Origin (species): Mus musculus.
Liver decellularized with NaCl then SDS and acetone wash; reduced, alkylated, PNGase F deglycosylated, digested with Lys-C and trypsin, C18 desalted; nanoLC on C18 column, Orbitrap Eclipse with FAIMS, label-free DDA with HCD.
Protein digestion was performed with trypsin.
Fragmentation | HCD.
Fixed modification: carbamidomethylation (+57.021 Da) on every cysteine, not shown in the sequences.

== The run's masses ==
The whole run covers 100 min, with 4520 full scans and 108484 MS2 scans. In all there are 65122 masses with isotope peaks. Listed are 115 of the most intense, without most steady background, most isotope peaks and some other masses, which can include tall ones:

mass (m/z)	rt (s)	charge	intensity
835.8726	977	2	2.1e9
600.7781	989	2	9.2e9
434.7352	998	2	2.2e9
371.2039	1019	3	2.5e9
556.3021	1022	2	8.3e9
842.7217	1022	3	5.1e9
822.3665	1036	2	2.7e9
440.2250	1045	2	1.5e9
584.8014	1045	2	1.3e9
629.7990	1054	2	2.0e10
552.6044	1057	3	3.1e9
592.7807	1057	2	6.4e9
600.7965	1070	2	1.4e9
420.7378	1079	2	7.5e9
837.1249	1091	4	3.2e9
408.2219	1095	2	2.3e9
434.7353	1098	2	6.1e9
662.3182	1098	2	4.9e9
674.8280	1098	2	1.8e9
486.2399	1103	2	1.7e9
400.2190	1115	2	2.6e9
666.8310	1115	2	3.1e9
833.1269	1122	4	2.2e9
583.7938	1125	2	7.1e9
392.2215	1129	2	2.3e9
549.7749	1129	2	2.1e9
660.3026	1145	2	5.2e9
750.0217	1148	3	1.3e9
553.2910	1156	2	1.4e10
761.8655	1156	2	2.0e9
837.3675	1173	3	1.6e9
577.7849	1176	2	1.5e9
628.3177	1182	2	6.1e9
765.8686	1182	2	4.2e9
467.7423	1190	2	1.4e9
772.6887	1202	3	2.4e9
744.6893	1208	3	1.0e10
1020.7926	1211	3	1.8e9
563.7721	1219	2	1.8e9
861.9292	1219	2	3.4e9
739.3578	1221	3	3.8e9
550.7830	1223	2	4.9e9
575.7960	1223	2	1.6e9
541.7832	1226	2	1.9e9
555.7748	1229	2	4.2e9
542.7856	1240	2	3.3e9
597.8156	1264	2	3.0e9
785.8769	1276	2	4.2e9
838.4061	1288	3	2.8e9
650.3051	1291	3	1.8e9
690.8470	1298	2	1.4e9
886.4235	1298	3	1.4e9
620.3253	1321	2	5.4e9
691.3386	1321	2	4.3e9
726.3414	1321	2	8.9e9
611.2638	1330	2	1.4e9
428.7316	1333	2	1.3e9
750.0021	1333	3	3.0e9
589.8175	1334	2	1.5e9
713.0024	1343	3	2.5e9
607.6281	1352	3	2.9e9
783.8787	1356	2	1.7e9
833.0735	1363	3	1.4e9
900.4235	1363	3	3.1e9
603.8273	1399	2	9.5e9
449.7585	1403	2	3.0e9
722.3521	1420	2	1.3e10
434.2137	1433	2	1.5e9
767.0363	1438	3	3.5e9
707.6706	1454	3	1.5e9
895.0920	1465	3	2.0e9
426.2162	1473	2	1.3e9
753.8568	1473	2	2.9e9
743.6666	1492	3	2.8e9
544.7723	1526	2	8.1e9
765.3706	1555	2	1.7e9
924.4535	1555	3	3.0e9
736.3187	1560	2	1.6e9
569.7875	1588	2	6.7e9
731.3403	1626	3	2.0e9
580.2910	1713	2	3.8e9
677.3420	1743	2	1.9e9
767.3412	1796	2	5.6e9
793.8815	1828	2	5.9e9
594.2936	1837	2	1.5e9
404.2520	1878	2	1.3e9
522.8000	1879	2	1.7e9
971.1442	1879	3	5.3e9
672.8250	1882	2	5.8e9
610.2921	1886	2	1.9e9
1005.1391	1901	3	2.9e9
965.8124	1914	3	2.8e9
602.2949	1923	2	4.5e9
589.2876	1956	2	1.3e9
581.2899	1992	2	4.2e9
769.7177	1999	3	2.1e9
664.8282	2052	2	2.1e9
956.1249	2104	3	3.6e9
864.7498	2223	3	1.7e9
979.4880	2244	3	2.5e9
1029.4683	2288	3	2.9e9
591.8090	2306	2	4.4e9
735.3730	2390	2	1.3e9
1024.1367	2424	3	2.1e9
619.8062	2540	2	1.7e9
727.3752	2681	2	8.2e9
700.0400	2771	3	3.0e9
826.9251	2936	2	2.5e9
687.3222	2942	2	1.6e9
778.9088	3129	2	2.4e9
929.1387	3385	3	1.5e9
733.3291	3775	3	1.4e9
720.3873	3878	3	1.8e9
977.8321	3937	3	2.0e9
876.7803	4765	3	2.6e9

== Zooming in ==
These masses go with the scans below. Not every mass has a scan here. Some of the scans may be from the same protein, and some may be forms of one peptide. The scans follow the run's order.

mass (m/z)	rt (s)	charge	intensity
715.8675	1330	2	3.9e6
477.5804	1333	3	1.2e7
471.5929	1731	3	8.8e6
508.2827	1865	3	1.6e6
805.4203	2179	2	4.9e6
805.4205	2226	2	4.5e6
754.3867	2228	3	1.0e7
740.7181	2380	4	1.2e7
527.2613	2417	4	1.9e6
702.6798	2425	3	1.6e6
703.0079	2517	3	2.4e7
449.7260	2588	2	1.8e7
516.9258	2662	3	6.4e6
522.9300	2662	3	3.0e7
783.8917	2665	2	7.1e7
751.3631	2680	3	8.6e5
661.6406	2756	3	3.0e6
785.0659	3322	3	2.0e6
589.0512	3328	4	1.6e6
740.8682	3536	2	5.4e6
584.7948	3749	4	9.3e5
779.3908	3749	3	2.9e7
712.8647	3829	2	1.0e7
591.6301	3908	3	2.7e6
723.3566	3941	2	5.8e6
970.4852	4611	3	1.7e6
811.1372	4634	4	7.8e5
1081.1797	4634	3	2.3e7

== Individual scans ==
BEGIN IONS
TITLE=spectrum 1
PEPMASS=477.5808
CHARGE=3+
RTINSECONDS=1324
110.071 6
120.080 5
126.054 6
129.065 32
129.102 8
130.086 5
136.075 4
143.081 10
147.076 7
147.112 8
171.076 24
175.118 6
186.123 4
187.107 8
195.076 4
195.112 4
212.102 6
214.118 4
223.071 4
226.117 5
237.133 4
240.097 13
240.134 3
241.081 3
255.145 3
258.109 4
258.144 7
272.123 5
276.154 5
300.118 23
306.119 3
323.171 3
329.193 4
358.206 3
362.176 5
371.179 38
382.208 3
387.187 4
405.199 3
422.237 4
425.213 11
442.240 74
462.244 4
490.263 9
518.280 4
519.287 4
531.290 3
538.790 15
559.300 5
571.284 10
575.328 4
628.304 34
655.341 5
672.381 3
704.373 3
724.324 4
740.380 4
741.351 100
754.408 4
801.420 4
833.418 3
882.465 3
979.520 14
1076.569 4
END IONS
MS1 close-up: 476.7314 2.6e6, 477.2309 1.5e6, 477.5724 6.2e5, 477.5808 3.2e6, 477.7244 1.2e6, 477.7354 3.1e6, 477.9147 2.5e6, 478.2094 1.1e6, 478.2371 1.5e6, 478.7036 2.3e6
Peak identities:
  110.071 imm H
  129.102 y1-H2O
  130.086 y1-NH3
  147.112 y1
  240.097 b2-H2O
  241.081 b2-NH3
  258.109 b2
  258.144 y2-H2O
  276.154 y2
  387.187 y3-H2O
  405.199 y3
  490.263 y8^2+
  518.280 y4
  538.790 y9^2+
  655.341 y5
  754.408 y6
  882.465 y7
  979.520 y8
  1076.569 y9
Assignment: EQPPPQVHIEQ[+0.9840]K
Estimated confidence: 0.99

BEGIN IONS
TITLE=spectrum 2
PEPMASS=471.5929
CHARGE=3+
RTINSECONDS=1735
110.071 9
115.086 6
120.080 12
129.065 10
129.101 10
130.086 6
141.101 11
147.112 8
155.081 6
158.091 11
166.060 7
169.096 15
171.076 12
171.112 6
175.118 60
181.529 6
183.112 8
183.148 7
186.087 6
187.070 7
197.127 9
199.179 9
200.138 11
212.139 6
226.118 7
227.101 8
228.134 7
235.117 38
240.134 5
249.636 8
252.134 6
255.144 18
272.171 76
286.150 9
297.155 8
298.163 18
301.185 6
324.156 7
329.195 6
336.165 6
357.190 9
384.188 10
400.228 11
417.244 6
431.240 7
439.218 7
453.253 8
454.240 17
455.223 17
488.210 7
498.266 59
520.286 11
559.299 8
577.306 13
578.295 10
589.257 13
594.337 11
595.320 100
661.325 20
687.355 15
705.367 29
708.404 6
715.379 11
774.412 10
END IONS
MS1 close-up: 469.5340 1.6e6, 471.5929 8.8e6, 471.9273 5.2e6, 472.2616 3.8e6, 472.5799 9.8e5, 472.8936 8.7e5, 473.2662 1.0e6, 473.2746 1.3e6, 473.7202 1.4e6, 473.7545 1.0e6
Peak identities:
  110.071 imm H
  129.065 internal-AG
  158.091 y1-NH3
  175.118 y1
  186.087 internal-GQ
  227.101 internal-PE
  235.117 b2
  249.636 y4^2+
  255.144 y2-NH3
  272.171 y2
  298.163 y5^2+
  324.156 internal-PPE
  336.165 b3
  384.188 y3-NH3
  431.240 b4-H2O
  498.266 y4
  520.286 b5
  559.299 b6-H2O
  577.306 b6
  578.295 y5-NH3
  595.320 y5
  687.355 b7-H2O
  705.367 b7
  708.404 y6
Assignment: PHTLAGQLPPEPR
Estimated confidence: 0.99

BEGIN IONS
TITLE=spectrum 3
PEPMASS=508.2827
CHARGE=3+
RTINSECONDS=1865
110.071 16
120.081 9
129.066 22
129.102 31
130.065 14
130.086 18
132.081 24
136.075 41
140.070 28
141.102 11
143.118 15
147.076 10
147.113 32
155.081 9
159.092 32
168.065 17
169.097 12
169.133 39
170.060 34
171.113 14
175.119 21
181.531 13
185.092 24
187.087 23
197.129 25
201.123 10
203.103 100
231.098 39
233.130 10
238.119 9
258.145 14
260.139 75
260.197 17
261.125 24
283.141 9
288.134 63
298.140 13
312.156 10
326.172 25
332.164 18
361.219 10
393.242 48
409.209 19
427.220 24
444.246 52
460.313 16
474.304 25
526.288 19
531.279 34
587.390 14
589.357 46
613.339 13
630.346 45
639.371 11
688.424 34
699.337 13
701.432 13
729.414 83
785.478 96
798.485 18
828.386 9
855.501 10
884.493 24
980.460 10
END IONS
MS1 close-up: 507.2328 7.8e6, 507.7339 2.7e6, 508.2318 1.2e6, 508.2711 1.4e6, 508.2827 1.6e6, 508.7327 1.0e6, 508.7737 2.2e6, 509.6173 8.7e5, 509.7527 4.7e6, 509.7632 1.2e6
Peak identities:
  110.071 imm H
  143.118 a2
  171.113 b2
  175.119 y1
  258.145 b3
  613.339 y5
  884.493 y8
Assignment: VASPANVGTLHTLSR
Estimated confidence: 0.90
Probably mixed in: CGPNILVSR/2 at m/z 508.27, with y3 361.219, y4 474.304, y5 587.390, y6 701.432, y7 798.485, y8 855.501

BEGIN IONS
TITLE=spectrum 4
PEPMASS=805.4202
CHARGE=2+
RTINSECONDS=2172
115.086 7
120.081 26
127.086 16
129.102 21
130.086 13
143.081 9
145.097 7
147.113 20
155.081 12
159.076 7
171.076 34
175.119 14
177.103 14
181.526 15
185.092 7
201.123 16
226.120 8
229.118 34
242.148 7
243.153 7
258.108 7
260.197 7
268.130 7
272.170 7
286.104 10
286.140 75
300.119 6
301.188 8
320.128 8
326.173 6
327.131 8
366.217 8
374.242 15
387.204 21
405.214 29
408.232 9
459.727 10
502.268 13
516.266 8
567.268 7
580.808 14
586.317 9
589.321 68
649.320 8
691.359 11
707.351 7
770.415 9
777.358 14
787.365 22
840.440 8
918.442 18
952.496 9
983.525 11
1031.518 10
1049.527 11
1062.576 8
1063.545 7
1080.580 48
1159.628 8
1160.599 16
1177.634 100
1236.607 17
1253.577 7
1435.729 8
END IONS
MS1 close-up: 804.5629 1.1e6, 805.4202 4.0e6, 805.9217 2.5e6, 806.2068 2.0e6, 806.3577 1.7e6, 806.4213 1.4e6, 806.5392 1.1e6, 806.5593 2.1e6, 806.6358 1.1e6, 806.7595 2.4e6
Peak identities:
  120.081 imm F
  127.086 internal-PG-CO
  129.102 y1-H2O
  130.086 y1-NH3
  147.113 y1
  155.081 internal-PG
  185.092 internal-PS
  201.123 a2
  229.118 b2
  260.197 y2
  268.130 b3-H2O
  286.140 b3
  300.119 internal-SPD
  327.131 internal-PDN
  374.242 y3
  580.808 y11-NH3^2+
  586.317 y5
  589.321 y11^2+
  691.359 y13^2+
  770.415 y7
  840.440 b8
  983.525 y9
  1062.576 y10-H2O
  1063.545 y10-NH3
  1080.580 y10
  1159.628 y11-H2O
  1160.599 y11-NH3
  1177.634 y11
  1236.607 b12
Assignment: LDGFPPGRPSPDNLK
Estimated confidence: 0.99

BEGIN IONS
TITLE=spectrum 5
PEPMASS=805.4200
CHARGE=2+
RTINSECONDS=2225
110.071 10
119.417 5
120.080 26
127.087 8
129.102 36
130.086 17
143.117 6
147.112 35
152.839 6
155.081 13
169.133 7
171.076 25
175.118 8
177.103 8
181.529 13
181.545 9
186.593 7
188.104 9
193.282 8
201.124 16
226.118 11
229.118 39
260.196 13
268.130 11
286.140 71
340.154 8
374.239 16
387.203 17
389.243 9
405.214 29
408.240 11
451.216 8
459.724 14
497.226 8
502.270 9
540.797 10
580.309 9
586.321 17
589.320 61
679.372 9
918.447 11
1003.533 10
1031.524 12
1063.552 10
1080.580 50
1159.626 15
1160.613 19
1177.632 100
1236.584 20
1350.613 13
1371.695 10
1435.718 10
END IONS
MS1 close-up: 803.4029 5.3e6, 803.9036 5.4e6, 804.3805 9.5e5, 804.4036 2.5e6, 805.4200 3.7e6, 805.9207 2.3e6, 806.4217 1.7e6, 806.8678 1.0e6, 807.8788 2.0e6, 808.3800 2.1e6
Same precursor as scan 4. Shared peaks include that scan's b3, y1, y2, y3, y5, y10, y11 and y11^2+.
Peak identities:
  120.080 imm F
  127.087 internal-PG-CO
  129.102 y1-H2O
  130.086 y1-NH3
  147.112 y1
  155.081 internal-PG
  201.124 a2
  229.118 b2
  260.196 y2
  268.130 b3-H2O
  286.140 b3
  374.239 y3
  540.797 y10^2+
  580.309 y11-H2O^2+
  586.321 y5
  589.320 y11^2+
  1063.552 y10-NH3
  1080.580 y10
  1159.626 y11-H2O
  1160.613 y11-NH3
  1177.632 y11
Assignment: LDGFPPGRPSPDNLK
Estimated confidence: 0.99

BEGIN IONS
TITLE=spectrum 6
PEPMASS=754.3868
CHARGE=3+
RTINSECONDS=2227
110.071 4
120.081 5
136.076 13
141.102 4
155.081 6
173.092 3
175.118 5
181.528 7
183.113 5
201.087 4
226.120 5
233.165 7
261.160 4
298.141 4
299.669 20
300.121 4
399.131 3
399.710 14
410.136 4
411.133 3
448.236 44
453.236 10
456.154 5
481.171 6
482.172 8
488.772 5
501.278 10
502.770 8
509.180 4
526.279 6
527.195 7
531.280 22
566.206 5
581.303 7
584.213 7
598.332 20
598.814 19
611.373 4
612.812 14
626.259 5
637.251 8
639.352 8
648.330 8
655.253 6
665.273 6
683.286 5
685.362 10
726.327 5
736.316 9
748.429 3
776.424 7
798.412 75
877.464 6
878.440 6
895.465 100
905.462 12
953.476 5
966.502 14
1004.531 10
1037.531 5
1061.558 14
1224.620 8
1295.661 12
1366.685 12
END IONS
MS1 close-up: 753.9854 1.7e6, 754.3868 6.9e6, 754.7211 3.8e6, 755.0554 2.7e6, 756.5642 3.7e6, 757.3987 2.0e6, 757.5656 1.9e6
Peak identities:
  110.071 imm H
  120.081 imm F
  136.076 imm Y
  173.092 internal-P[+15.9949]S-CO
  175.118 y1
  201.087 internal-P[+15.9949]S
  226.120 internal-PQ
  233.165 a2
  261.160 b2
  298.141 internal-PP[+15.9949]S
  299.669 y5^2+
  399.710 y7^2+
  448.236 y8^2+
  453.236 b7^2+
  501.278 y4
  502.770 b8^2+
  526.279 b4
  531.280 b9^2+
  581.303 y5-NH3
  598.332 y5
  612.812 b10^2+
  648.330 b11^2+
  685.362 y6
  748.429 a6
  776.424 b6
  798.412 y7
  877.464 a7
  878.440 y8-NH3
  895.465 y8
  905.462 b7
  966.502 y9
  1004.531 b8
  1037.531 y10
  1061.558 b9
  1224.620 b10
  1295.661 b11
  1366.685 b12
Assignment: LFQHLHEVGYAAPP[+15.9949]SPPQTR
Estimated confidence: 0.90

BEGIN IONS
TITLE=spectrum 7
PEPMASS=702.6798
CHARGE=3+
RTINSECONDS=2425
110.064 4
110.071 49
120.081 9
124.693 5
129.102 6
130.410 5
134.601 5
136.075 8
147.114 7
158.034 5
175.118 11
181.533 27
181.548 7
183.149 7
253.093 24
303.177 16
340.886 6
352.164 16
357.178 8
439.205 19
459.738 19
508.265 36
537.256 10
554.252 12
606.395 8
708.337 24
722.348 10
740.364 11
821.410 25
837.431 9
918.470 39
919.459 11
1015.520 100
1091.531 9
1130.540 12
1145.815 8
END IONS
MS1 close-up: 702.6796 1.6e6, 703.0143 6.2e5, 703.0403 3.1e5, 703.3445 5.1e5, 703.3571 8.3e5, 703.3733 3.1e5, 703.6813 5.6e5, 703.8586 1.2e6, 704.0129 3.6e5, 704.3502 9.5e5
Peak identities:
  110.071 imm H
  120.081 imm F
  175.118 y1
  253.093 internal-DH
  303.177 y2
  352.164 b3
  459.738 y7^2+
  508.265 y8^2+
  537.256 b10-H2O^2+
  708.337 y5
  821.410 y6
  918.470 y7
  1015.520 y8
  1091.531 b10
  1130.540 y9
Assignment: VDHSVTSLHDPPLFEEQR
Estimated confidence: 0.90

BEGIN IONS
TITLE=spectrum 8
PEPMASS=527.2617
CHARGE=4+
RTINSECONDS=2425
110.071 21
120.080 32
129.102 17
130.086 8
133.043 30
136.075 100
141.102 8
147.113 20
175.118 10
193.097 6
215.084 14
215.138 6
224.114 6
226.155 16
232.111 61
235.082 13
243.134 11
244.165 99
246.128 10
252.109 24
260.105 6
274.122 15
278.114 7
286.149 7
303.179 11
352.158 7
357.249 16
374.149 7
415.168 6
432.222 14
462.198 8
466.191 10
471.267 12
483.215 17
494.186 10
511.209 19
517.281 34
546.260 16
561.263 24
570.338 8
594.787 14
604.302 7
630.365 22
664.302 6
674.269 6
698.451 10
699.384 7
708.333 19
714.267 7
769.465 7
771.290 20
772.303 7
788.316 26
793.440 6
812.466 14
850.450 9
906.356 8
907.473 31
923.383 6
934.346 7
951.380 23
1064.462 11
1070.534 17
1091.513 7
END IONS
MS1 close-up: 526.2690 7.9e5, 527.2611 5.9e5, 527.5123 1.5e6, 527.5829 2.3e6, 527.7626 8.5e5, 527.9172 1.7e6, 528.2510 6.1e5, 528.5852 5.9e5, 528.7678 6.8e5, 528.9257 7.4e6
The same neutral mass as scan 7, at another charge and at about the same time. Recurring here: that scan's b3, b10, y1, y2 and y5.
Peak identities:
  110.071 imm H
  120.080 imm F
  175.118 y1
  286.149 y2-NH3
  303.179 y2
  352.158 b3
  432.222 y3
  546.260 b10^2+
  561.263 y4
  594.787 b11^2+
  708.333 y5
  1091.513 b10
Assignment: VDHSVTSLHDPPLFEEQR
Estimated confidence: 0.90
Probably mixed in: CVNHYGGYLCLPK/3 at m/z 527.58, with y1 147.113, y2 244.165, b2 260.105, y3 357.249, b3 374.149, b4 511.209, y4 517.281, y5 630.365, b5 674.269, b7 788.316, y7 850.450, y8 907.473, b8 951.380, b9 1064.462, y9 1070.534

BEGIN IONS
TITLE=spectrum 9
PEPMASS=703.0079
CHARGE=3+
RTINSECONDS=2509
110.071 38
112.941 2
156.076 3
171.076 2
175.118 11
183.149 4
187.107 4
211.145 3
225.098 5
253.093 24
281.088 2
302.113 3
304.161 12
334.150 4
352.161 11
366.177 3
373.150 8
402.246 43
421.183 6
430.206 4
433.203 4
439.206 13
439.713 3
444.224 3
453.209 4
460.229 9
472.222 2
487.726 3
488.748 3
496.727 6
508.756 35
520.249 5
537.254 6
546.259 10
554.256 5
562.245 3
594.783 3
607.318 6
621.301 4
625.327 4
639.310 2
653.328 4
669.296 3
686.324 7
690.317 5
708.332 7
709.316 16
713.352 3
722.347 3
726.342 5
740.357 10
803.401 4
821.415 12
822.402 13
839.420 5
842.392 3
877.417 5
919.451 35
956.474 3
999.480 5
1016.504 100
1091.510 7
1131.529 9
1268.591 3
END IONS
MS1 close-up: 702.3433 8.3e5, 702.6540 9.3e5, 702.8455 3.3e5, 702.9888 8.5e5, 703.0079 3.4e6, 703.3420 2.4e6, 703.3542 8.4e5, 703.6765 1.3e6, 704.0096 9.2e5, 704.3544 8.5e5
Against scan 8, this peptide measures about 0.98 Da heavier. Shared peaks include that scan's b3, b10, b10^2+, b11^2+ and y1. Shifted by that mass: that scan's y2 to 304.161, y3 to 433.203, y4 to 562.245, y5 to 709.316.
Peak identities:
  110.071 imm H
  175.118 y1
  183.149 internal-PL-CO
  187.107 a2
  211.145 internal-PL
  225.098 internal-HS
  253.093 internal-DH
  304.161 y2
  334.150 b3-H2O
  352.161 b3
  366.177 internal-LHD
  421.183 b4-H2O
  433.203 y3
  453.209 internal-SLHD
  460.229 y7^2+
  488.748 b9^2+
  508.756 y8^2+
  520.249 b5-H2O
  537.254 b10-H2O^2+
  546.259 b10^2+
  562.245 y4
  594.783 b11^2+
  621.301 b6-H2O
  639.310 b6
  708.332 b7-H2O
  709.316 y5
  713.352 internal-PPLFEE
  726.342 b7
  821.415 b8-H2O
  822.402 y6
  839.420 b8
  919.451 y7
  999.480 y8-NH3
  1016.504 y8
  1091.510 b10
  1131.529 y9
  1268.591 y10
Assignment: VDHSVTSLHDPPLFEEQ[+0.9840]R
Estimated confidence: 0.99

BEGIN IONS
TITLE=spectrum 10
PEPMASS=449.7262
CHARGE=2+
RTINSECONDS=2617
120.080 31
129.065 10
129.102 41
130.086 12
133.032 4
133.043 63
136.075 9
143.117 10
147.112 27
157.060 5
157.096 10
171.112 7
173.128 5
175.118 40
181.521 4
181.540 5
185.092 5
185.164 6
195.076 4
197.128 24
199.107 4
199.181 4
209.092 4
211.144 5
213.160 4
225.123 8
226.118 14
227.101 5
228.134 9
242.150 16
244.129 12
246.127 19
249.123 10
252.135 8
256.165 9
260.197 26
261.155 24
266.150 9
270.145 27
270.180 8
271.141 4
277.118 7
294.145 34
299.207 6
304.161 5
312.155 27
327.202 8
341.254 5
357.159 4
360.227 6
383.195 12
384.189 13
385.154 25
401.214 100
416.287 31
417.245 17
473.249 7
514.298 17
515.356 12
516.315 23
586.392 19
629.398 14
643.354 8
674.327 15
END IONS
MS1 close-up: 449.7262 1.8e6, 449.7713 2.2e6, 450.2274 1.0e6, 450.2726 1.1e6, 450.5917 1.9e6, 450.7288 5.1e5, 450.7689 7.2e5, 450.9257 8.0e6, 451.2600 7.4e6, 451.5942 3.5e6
Peak identities:
  133.043 imm C(cam)
  175.118 y1
  197.128 a2
  225.123 b2
  304.161 y2
  357.159 a3
  384.189 y3-NH3
  385.154 b3
  401.214 y3
  514.298 y4
  674.327 y5
Assignment: [-17.0265]-QICLPER
Estimated confidence: 0.99

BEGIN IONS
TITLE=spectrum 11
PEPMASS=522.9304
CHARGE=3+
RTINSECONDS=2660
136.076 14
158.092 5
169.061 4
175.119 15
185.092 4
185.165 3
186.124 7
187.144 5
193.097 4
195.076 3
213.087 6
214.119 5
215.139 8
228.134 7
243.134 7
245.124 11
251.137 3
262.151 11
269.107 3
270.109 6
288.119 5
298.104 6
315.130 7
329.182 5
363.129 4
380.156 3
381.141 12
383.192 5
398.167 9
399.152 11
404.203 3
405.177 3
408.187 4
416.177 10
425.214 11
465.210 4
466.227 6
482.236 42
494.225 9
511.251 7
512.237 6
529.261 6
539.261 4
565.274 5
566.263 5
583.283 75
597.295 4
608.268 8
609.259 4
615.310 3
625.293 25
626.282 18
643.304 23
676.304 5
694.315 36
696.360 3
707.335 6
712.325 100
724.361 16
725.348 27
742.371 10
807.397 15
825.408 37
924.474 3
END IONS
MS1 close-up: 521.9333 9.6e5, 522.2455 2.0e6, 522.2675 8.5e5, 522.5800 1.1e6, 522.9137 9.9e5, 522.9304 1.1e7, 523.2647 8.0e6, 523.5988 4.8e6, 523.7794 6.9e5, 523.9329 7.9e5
Peak identities:
  136.076 imm Y
  158.092 a2
  169.061 b2-NH3
  175.119 y1
  186.124 internal-NV-CO
  187.144 internal-TL-CO
  214.119 internal-NV
  215.139 internal-TL
  228.134 internal-LN
  243.134 internal-LE
  245.124 y2-NH3
  262.151 y2
  270.109 internal-GET-H2O
  288.119 internal-GET
  298.104 b3-NH3
  315.130 b3
  329.182 internal-TLN
  398.167 b4-H2O
  399.152 b4-NH3
  404.203 y7-H2O^2+
  408.187 y3-NH3
  416.177 b4
  425.214 y3
  465.210 y4-NH3
  482.236 y4
  511.251 b5-H2O
  512.237 b5-NH3
  529.261 b5
  565.274 y5-H2O
  583.283 y5
  615.310 a6
  625.293 b6-H2O
  626.282 b6-NH3
  643.304 b6
  694.315 y6-H2O
  712.325 y6
  724.361 b7-H2O
  725.348 b7-NH3
  742.371 b7
  807.397 y7-H2O
  825.408 y7
  924.474 y8
Assignment: QGETLNVLETGYSR
Estimated confidence: 0.99

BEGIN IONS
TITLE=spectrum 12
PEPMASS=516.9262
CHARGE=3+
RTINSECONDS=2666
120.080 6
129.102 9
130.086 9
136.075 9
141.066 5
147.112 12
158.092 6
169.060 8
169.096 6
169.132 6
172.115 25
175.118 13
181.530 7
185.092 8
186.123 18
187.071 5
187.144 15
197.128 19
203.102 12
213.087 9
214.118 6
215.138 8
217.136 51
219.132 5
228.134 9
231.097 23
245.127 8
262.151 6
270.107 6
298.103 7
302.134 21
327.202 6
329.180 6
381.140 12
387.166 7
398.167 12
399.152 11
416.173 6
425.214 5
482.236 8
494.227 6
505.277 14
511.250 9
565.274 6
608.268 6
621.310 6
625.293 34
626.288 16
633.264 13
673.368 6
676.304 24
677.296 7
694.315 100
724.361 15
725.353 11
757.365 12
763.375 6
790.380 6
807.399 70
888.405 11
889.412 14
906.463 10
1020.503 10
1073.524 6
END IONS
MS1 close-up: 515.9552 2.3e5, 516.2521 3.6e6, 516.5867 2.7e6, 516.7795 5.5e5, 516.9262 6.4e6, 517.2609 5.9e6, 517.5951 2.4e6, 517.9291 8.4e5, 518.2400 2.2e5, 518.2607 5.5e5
Against scan 11, this peptide measures about 18.01 Da lighter. Recurring here: scan 11's b4, y1, y2, y3 and y4. Moved by the same mass: scan 11's y5 to 565.274, y6 to 694.315, y7 to 807.399, y8 to 906.463.
Peak identities:
  136.075 imm Y
  141.066 internal-T[-18.0106]G
  158.092 a2
  169.060 b2-NH3
  175.118 y1
  185.092 internal-ET[-18.0106]-CO
  186.123 internal-NV-CO
  187.071 internal-GE
  187.144 internal-TL-CO
  197.128 internal-TL-H2O
  203.102 internal-ET-CO
  213.087 internal-ET[-18.0106]
  214.118 internal-NV
  215.138 internal-TL
  228.134 internal-LN
  231.097 internal-ET
  245.127 y2-NH3
  262.151 y2
  270.107 internal-ET[-18.0106]G
  298.103 b3-NH3
  327.202 internal-LNV
  329.180 internal-TLN
  398.167 b4-H2O
  399.152 b4-NH3
  416.173 b4
  425.214 y3
  482.236 y4
  511.250 p-NH3^3+
  565.274 y5
  625.293 b6-H2O
  676.304 y6-H2O
  677.296 y6-NH3
  694.315 y6
  724.361 b7-H2O
  725.353 b7-NH3
  790.380 y7-NH3
  807.399 y7
  906.463 y8
  1020.503 y9
Assignment: QGETLNVLET[-18.0106]GYSR
Estimated confidence: 0.85

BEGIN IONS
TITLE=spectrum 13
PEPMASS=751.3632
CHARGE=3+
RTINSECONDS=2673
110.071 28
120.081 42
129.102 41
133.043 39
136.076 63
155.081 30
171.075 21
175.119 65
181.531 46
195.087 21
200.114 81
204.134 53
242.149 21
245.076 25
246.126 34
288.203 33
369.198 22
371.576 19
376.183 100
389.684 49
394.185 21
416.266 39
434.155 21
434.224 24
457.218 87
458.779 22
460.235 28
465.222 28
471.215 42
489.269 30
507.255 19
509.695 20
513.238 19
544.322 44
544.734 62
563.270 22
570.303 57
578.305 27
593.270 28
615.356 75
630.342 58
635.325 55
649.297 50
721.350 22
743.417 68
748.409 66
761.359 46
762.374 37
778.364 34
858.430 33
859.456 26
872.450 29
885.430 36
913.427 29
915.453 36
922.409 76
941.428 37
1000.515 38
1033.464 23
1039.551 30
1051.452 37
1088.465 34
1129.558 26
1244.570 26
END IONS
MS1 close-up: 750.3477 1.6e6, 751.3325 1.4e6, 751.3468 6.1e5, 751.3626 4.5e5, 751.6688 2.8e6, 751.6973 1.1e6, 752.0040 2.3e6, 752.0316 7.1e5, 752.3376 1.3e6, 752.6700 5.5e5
Peak identities:
  110.071 imm H
  175.119 y1
  195.087 b2
  242.149 internal-ALG
  288.203 y2
  394.185 b4
  416.266 y3
  465.222 b5
  544.322 y4
  578.305 b6
  615.356 y5
  635.325 b7
  743.417 y6
  748.409 b8
  872.450 y7
  885.430 y15-H2O^2+
  1000.515 y8
  1129.558 y9
  1244.570 y10
Assignment: GHQAALGLMEDEQEQAQQLR
Estimated confidence: 0.99

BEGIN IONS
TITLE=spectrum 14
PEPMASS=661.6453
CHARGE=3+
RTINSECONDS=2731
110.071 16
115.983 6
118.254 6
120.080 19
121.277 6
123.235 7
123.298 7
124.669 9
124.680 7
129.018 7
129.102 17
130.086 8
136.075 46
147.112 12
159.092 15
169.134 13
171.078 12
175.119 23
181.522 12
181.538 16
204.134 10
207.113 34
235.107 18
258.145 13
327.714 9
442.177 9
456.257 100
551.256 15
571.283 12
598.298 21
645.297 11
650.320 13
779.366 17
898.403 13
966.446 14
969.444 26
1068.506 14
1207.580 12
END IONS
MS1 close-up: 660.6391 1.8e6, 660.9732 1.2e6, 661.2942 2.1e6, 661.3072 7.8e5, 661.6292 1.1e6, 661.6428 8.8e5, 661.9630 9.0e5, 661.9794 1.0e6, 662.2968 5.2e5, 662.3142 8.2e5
Peak identities:
  110.071 imm H
  120.080 imm F
  175.119 y1
  456.257 y4
  551.256 b5
  571.283 y5
  650.320 b6
  898.403 y8-NH3
  969.444 b9
  1068.506 b10
Assignment: DQGLHVDFGVENTDPSPR
Estimated confidence: 0.90

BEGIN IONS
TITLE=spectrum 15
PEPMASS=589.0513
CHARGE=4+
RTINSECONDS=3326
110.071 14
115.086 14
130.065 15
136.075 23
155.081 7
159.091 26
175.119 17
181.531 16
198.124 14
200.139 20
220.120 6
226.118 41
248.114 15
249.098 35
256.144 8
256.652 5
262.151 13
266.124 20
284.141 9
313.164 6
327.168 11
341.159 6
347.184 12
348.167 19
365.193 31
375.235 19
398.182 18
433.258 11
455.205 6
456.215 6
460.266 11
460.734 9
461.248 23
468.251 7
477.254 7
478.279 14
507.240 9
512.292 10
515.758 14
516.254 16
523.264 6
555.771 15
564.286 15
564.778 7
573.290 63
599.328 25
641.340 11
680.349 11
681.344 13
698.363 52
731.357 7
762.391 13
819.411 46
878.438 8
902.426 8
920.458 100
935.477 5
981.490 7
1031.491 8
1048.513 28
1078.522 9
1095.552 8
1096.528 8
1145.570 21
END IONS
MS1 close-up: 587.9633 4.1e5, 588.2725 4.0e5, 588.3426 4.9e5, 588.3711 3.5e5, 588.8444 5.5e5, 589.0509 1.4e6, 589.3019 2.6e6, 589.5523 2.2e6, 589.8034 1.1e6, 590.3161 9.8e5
Peak identities:
  110.071 imm H
  136.075 imm Y
  155.081 internal-GP
  159.091 imm W
  175.119 y1
  198.124 internal-PQ-CO
  226.118 internal-PQ
  248.114 b2-H2O
  249.098 b2-NH3
  256.144 internal-PW-CO
  256.652 y4^2+
  262.151 y2
  266.124 b2
  284.141 internal-PW
  327.168 internal-PQT
  341.159 internal-GPW
  347.184 b3-H2O
  348.167 b3-NH3
  365.193 b3
  375.235 y3
  398.182 internal-PWN
  455.205 internal-GPWN
  460.266 b4-H2O
  460.734 y8^2+
  461.248 b4-NH3
  478.279 b4
  512.292 y4
  515.758 y9-H2O^2+
  516.254 y9-NH3^2+
  564.286 y10-H2O^2+
  564.778 y10-NH3^2+
  573.290 y10^2+
  599.328 y5
  641.340 b5
  680.349 b6-H2O
  681.344 b6-NH3
  698.363 b6
  762.391 y6
  819.411 y7
  920.458 y8
  981.490 b8
  1031.491 y9-NH3
  1048.513 y9
  1078.522 b9-NH3
  1145.570 y10
Assignment: QHVIYGPWNLPQTGYSHLSR
Estimated confidence: 0.99

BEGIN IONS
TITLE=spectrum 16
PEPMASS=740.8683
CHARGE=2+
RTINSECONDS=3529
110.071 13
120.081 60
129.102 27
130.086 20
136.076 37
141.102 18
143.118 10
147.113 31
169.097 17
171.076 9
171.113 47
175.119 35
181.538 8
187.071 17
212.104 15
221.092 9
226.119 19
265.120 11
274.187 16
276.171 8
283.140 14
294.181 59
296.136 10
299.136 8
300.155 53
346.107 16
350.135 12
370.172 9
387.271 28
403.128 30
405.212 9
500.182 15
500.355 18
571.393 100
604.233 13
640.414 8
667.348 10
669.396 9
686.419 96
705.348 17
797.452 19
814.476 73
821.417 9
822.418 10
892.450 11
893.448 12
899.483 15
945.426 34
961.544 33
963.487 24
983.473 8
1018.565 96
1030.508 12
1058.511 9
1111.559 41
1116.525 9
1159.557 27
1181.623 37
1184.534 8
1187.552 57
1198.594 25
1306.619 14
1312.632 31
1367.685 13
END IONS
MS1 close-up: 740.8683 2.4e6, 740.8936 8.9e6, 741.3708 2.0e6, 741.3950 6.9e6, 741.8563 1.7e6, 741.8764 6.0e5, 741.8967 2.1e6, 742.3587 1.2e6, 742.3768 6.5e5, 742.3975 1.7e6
Peak identities: nothing assigned
Assignment: not identified

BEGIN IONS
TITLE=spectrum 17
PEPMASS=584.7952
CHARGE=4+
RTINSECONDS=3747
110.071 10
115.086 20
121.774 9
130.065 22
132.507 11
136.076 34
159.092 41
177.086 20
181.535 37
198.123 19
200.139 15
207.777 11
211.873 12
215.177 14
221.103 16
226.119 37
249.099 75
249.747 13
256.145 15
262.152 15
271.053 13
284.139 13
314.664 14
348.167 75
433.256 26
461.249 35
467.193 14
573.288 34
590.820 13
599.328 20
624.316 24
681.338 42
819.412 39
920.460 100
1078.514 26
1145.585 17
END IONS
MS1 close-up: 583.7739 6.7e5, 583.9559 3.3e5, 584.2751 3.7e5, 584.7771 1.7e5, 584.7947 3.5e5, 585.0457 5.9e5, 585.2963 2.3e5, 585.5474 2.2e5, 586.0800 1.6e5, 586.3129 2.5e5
Relative to scan 15, the neutral mass is about 17.02 Da lighter. The peaks in common include that scan's y2, y5, y7, y8 and y10^2+. Shifted by that mass: that scan's b2 to 249.099, b3 to 348.167, b4 to 461.249, b5 to 624.316, b6 to 681.338.
Peak identities:
  110.071 imm H
  136.076 imm Y
  159.092 imm W
  198.123 internal-PQ-CO
  221.103 a2
  226.119 internal-PQ
  249.099 b2
  256.145 internal-PW-CO
  262.152 y2
  284.139 internal-PW
  348.167 b3
  433.256 a4
  461.249 b4
  573.288 y10^2+
  599.328 y5
  624.316 b5
  681.338 b6
  819.412 y7
  920.460 y8
  1078.514 b9
Assignment: [-17.0265]-QHVIYGPWNLPQTGYSHLSR
Estimated confidence: 0.99

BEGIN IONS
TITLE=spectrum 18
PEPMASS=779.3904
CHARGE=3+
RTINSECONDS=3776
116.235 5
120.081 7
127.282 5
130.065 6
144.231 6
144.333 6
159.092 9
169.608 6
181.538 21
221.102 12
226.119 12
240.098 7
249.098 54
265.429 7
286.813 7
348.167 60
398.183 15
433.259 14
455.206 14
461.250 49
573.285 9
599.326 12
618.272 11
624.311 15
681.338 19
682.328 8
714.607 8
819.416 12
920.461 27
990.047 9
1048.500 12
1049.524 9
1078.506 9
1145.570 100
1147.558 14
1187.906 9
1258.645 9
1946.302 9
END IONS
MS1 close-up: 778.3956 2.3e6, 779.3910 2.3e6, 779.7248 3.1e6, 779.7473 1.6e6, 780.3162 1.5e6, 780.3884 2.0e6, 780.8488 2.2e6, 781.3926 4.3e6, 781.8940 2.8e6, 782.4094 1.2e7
The same neutral mass as scan 17, at another charge and at about the same time. The peaks in common include that scan's b4, b5, b6, b9, y5, y7, y8 and y10^2+.
Peak identities:
  159.092 imm W
  221.102 a2
  226.119 internal-PQ
  249.098 b2
  348.167 b3
  398.183 internal-PWN
  455.206 internal-GPWN
  461.250 b4
  573.285 y10^2+
  599.326 y5
  624.311 b5
  681.338 b6
  819.416 y7
  920.461 y8
  1048.500 y9
  1078.506 b9
  1145.570 y10
  1258.645 y11
Assignment: [-17.0265]-QHVIYGPWNLPQTGYSHLSR
Estimated confidence: 0.99

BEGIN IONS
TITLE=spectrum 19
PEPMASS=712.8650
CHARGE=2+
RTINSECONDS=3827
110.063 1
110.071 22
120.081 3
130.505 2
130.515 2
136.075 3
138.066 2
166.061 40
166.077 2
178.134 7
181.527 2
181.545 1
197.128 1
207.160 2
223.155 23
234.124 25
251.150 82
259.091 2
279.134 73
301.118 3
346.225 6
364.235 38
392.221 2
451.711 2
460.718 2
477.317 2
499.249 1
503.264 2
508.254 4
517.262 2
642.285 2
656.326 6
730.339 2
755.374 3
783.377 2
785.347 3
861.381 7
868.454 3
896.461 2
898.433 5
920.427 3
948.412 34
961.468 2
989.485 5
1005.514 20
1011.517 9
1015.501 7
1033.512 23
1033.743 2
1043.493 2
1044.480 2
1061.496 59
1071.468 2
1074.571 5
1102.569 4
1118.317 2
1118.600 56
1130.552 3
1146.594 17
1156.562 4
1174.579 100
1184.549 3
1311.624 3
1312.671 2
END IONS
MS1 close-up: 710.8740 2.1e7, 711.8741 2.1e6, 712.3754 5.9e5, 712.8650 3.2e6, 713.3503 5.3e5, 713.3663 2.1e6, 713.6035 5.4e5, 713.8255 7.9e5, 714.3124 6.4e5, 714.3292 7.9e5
Peak identities:
  110.071 imm H
  223.155 a2
  251.150 b2
  346.225 b3-H2O
  364.235 b3
  477.317 b4
  948.412 y8
  1043.493 y9-H2O
  1061.496 y9
  1156.562 y10-H2O
  1174.579 y10
Assignment: HLLLECDKDGPK
Estimated confidence: 0.80
Other candidates: LHLLECDKDGPK 0.05

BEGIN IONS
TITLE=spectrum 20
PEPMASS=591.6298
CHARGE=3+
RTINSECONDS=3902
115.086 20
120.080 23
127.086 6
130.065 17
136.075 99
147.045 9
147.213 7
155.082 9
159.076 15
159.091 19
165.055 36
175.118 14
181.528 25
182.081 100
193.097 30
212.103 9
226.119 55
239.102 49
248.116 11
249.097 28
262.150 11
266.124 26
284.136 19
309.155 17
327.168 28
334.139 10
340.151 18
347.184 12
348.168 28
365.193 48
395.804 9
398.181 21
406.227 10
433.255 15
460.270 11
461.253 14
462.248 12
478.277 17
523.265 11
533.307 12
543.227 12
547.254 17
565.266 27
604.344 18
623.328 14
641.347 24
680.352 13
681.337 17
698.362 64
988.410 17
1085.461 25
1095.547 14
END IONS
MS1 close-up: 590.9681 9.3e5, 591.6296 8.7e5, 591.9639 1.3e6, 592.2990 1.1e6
Relative to scan 15, this peptide measures about 580.31 Da lighter. The peaks in common include scan 15's b2, b3, b4, b5 and b6. Shifted by that mass: that scan's y6 to 182.081 (y1 here), y7 to 239.102 (y2 here), y8 to 340.151 (y3 here), y10 to 565.266 (y5 here).
Peak identities:
  127.086 internal-GP-CO
  136.075 imm Y
  155.082 internal-GP
  159.076 internal-TG
  159.091 imm W
  182.081 y1
  226.119 internal-PQ
  239.102 y2
  248.116 b2-H2O
  249.097 b2-NH3
  266.124 b2
  309.155 internal-PQT-H2O
  327.168 internal-PQT
  340.151 y3
  347.184 b3-H2O
  348.168 b3-NH3
  365.193 b3
  398.181 internal-PWN
  460.270 b4-H2O
  461.253 b4-NH3
  478.277 b4
  547.254 y5-H2O
  565.266 y5
  623.328 b5-H2O
  641.347 b5
  680.352 b6-H2O
  681.337 b6-NH3
  698.362 b6
  1095.547 b9
Assignment: QHVIYGPWNLPQTGY
Estimated confidence: 0.99

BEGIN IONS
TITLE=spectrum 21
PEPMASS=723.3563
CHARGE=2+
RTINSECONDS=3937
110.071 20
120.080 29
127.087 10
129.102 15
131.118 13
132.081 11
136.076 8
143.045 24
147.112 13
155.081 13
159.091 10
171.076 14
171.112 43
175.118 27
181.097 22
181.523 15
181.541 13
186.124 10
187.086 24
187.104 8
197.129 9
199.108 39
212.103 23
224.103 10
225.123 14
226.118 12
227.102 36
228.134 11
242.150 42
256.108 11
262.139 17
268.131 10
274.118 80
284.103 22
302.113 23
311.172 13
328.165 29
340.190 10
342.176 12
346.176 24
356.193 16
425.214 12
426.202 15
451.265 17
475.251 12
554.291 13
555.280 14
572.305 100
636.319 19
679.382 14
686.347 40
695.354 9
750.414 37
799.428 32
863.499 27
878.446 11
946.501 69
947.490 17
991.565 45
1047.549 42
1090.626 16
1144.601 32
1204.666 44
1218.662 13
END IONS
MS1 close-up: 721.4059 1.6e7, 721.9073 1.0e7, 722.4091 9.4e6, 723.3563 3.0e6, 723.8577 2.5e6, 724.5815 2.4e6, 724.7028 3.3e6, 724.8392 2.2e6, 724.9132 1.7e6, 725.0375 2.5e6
Peak identities:
  120.080 imm F
  129.102 y1-H2O
  147.112 y1
  159.091 imm W
  262.139 y2
  274.118 a2
  284.103 b2-H2O
  302.113 b2
  311.172 internal-PNV
  328.165 internal-PTF-H2O
  346.176 internal-PTF
  425.214 internal-NPNV
  426.202 internal-PNVD
  475.251 y4
  554.291 y5-H2O
  555.280 y5-NH3
  572.305 y5
  686.347 y6
  799.428 y7
  946.501 y8
  1047.549 y9
  1144.601 y10
Assignment: DWPTFLNPNVDK
Estimated confidence: 0.99

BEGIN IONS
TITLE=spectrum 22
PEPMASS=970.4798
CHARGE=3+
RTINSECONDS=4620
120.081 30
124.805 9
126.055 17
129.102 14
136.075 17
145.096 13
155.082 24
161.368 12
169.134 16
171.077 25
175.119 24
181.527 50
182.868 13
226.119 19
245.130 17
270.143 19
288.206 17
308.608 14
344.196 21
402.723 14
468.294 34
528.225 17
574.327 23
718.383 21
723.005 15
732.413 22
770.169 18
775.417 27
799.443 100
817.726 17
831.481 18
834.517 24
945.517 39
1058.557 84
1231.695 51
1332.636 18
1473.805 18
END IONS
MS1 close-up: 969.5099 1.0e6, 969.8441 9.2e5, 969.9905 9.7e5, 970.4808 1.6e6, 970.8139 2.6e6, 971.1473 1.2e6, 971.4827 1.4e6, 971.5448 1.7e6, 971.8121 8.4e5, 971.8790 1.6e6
Peak identities:
  120.081 imm F
  169.134 a2
  175.119 y1
  270.143 internal-PAT
  288.206 y2
  344.196 b3
  574.327 y5
  718.383 b6
  732.413 internal-PFIFNI
  799.443 y7
  831.481 b7
  945.517 b8
  1332.636 y12
Assignment: VPFIFNINPATTN[+0.9840]FTGSCQPQSAQLR
Estimated confidence: 0.80
Other candidates: VPFIFNIN[+0.9840]PATTNFTGSCQPQSAQLR 0.05

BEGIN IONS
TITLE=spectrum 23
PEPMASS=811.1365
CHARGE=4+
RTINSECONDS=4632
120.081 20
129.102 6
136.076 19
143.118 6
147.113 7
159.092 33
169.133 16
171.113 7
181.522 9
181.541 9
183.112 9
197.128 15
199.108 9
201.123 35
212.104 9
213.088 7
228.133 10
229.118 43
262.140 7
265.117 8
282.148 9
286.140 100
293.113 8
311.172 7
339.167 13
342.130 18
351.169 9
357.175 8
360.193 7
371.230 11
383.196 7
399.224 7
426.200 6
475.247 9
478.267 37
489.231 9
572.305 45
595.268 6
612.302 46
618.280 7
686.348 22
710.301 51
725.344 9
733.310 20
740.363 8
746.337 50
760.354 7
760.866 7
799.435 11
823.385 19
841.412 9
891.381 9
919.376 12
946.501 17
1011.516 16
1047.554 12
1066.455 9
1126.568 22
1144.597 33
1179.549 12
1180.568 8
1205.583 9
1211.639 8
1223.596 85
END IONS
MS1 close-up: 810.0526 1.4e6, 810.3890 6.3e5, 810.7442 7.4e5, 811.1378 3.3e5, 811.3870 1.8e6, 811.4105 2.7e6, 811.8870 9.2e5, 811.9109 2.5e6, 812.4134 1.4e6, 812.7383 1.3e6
Relative to scan 21, this peptide measures about 1795.82 Da heavier. Recurring here: that scan's y2, y4, y5, y6, y7, y8, y9 and y10.
Peak identities:
  120.081 imm F
  129.102 y1-H2O
  136.076 imm Y
  147.113 y1
  159.092 imm W
  201.123 a2
  229.118 b2
  262.140 y2
  311.172 internal-PNV
  339.167 b3-H2O
  342.130 internal-PED
  357.175 b3
  360.193 internal-PVY
  426.200 internal-PNVD
  475.247 y4
  489.231 internal-PVYE
  572.305 y5
  618.280 internal-PVYEE
  686.348 y6
  725.344 b7
  799.435 y7
  946.501 y8
  1047.554 y9
  1066.455 b10
  1144.597 y10
  1179.549 b11
Assignment: EVQPPSSPEDIPVYEEDWPTFLNPNVDK
Estimated confidence: 0.99

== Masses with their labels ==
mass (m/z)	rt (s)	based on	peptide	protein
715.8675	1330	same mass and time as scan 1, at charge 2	EQPPPQVHIEQ[+0.9840]K	Ecm1
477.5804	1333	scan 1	EQPPPQVHIEQ[+0.9840]K	Ecm1
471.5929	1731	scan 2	PHTLAGQLPPEPR	Ecm1
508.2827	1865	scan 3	VASPANVGTLHTLSR	Smcr8
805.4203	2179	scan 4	LDGFPPGRPSPDNLK	Ecm1
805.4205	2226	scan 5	LDGFPPGRPSPDNLK	Ecm1
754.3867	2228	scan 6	LFQHLHEVGYAAPP[+15.9949]SPPQTR	Ecm1
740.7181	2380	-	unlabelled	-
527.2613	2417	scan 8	VDHSVTSLHDPPLFEEQR	Ecm1
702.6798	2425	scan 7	VDHSVTSLHDPPLFEEQR	Ecm1
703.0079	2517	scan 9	VDHSVTSLHDPPLFEEQ[+0.9840]R	Ecm1
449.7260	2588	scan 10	[-17.0265]-QICLPER	Ecm1
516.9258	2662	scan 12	QGETLNVLET[-18.0106]GYSR	Ecm1
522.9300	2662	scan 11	QGETLNVLETGYSR	Ecm1
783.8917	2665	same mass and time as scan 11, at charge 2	QGETLNVLETGYSR	Ecm1
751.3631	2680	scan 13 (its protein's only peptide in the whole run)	GHQAALGLMEDEQEQAQQLR	Scrn2 (rests on one peptide)
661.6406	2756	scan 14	DQGLHVDFGVENTDPSPR	Smcr8
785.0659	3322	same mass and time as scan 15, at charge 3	QHVIYGPWNLPQTGYSHLSR	Ecm1
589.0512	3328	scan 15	QHVIYGPWNLPQTGYSHLSR	Ecm1
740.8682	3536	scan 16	unlabelled	-
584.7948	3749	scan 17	[-17.0265]-QHVIYGPWNLPQTGYSHLSR	Ecm1
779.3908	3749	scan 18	[-17.0265]-QHVIYGPWNLPQTGYSHLSR	Ecm1
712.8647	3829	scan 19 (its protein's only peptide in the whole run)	HLLLECDKDGPK (uncertain)	Nwd2, if the peptide is right (rests on one peptide)
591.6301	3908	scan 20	QHVIYGPWNLPQTGY	Ecm1
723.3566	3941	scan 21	DWPTFLNPNVDK	Ecm1
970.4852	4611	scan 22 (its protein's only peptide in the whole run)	VPFIFNINPATTN[+0.9840]FTGSCQPQSAQLR (uncertain)	Lamp2 (rests on one peptide)
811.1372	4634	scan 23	EVQPPSSPEDIPVYEEDWPTFLNPNVDK	Ecm1
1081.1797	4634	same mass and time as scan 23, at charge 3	EVQPPSSPEDIPVYEEDWPTFLNPNVDK	Ecm1

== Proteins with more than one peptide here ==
- Scans 1, 2, 4, 5, 6, 7, 8, 9, 10, 11, 12, 15, 17, 18, 20, 21 and 23: 11 peptides of Extracellular matrix protein 1 (Ecm1, Q61508). These scans cover residues 38-57, 61-106, 121-132, 151-163 and 183-238 of its 559 residues.
- Scans 3 and 14: 2 peptides of Guanine nucleotide exchange protein SMCR8 (Smcr8, Q3UMB5). These scans cover residues 621-638 and 786-800 of its 935 residues.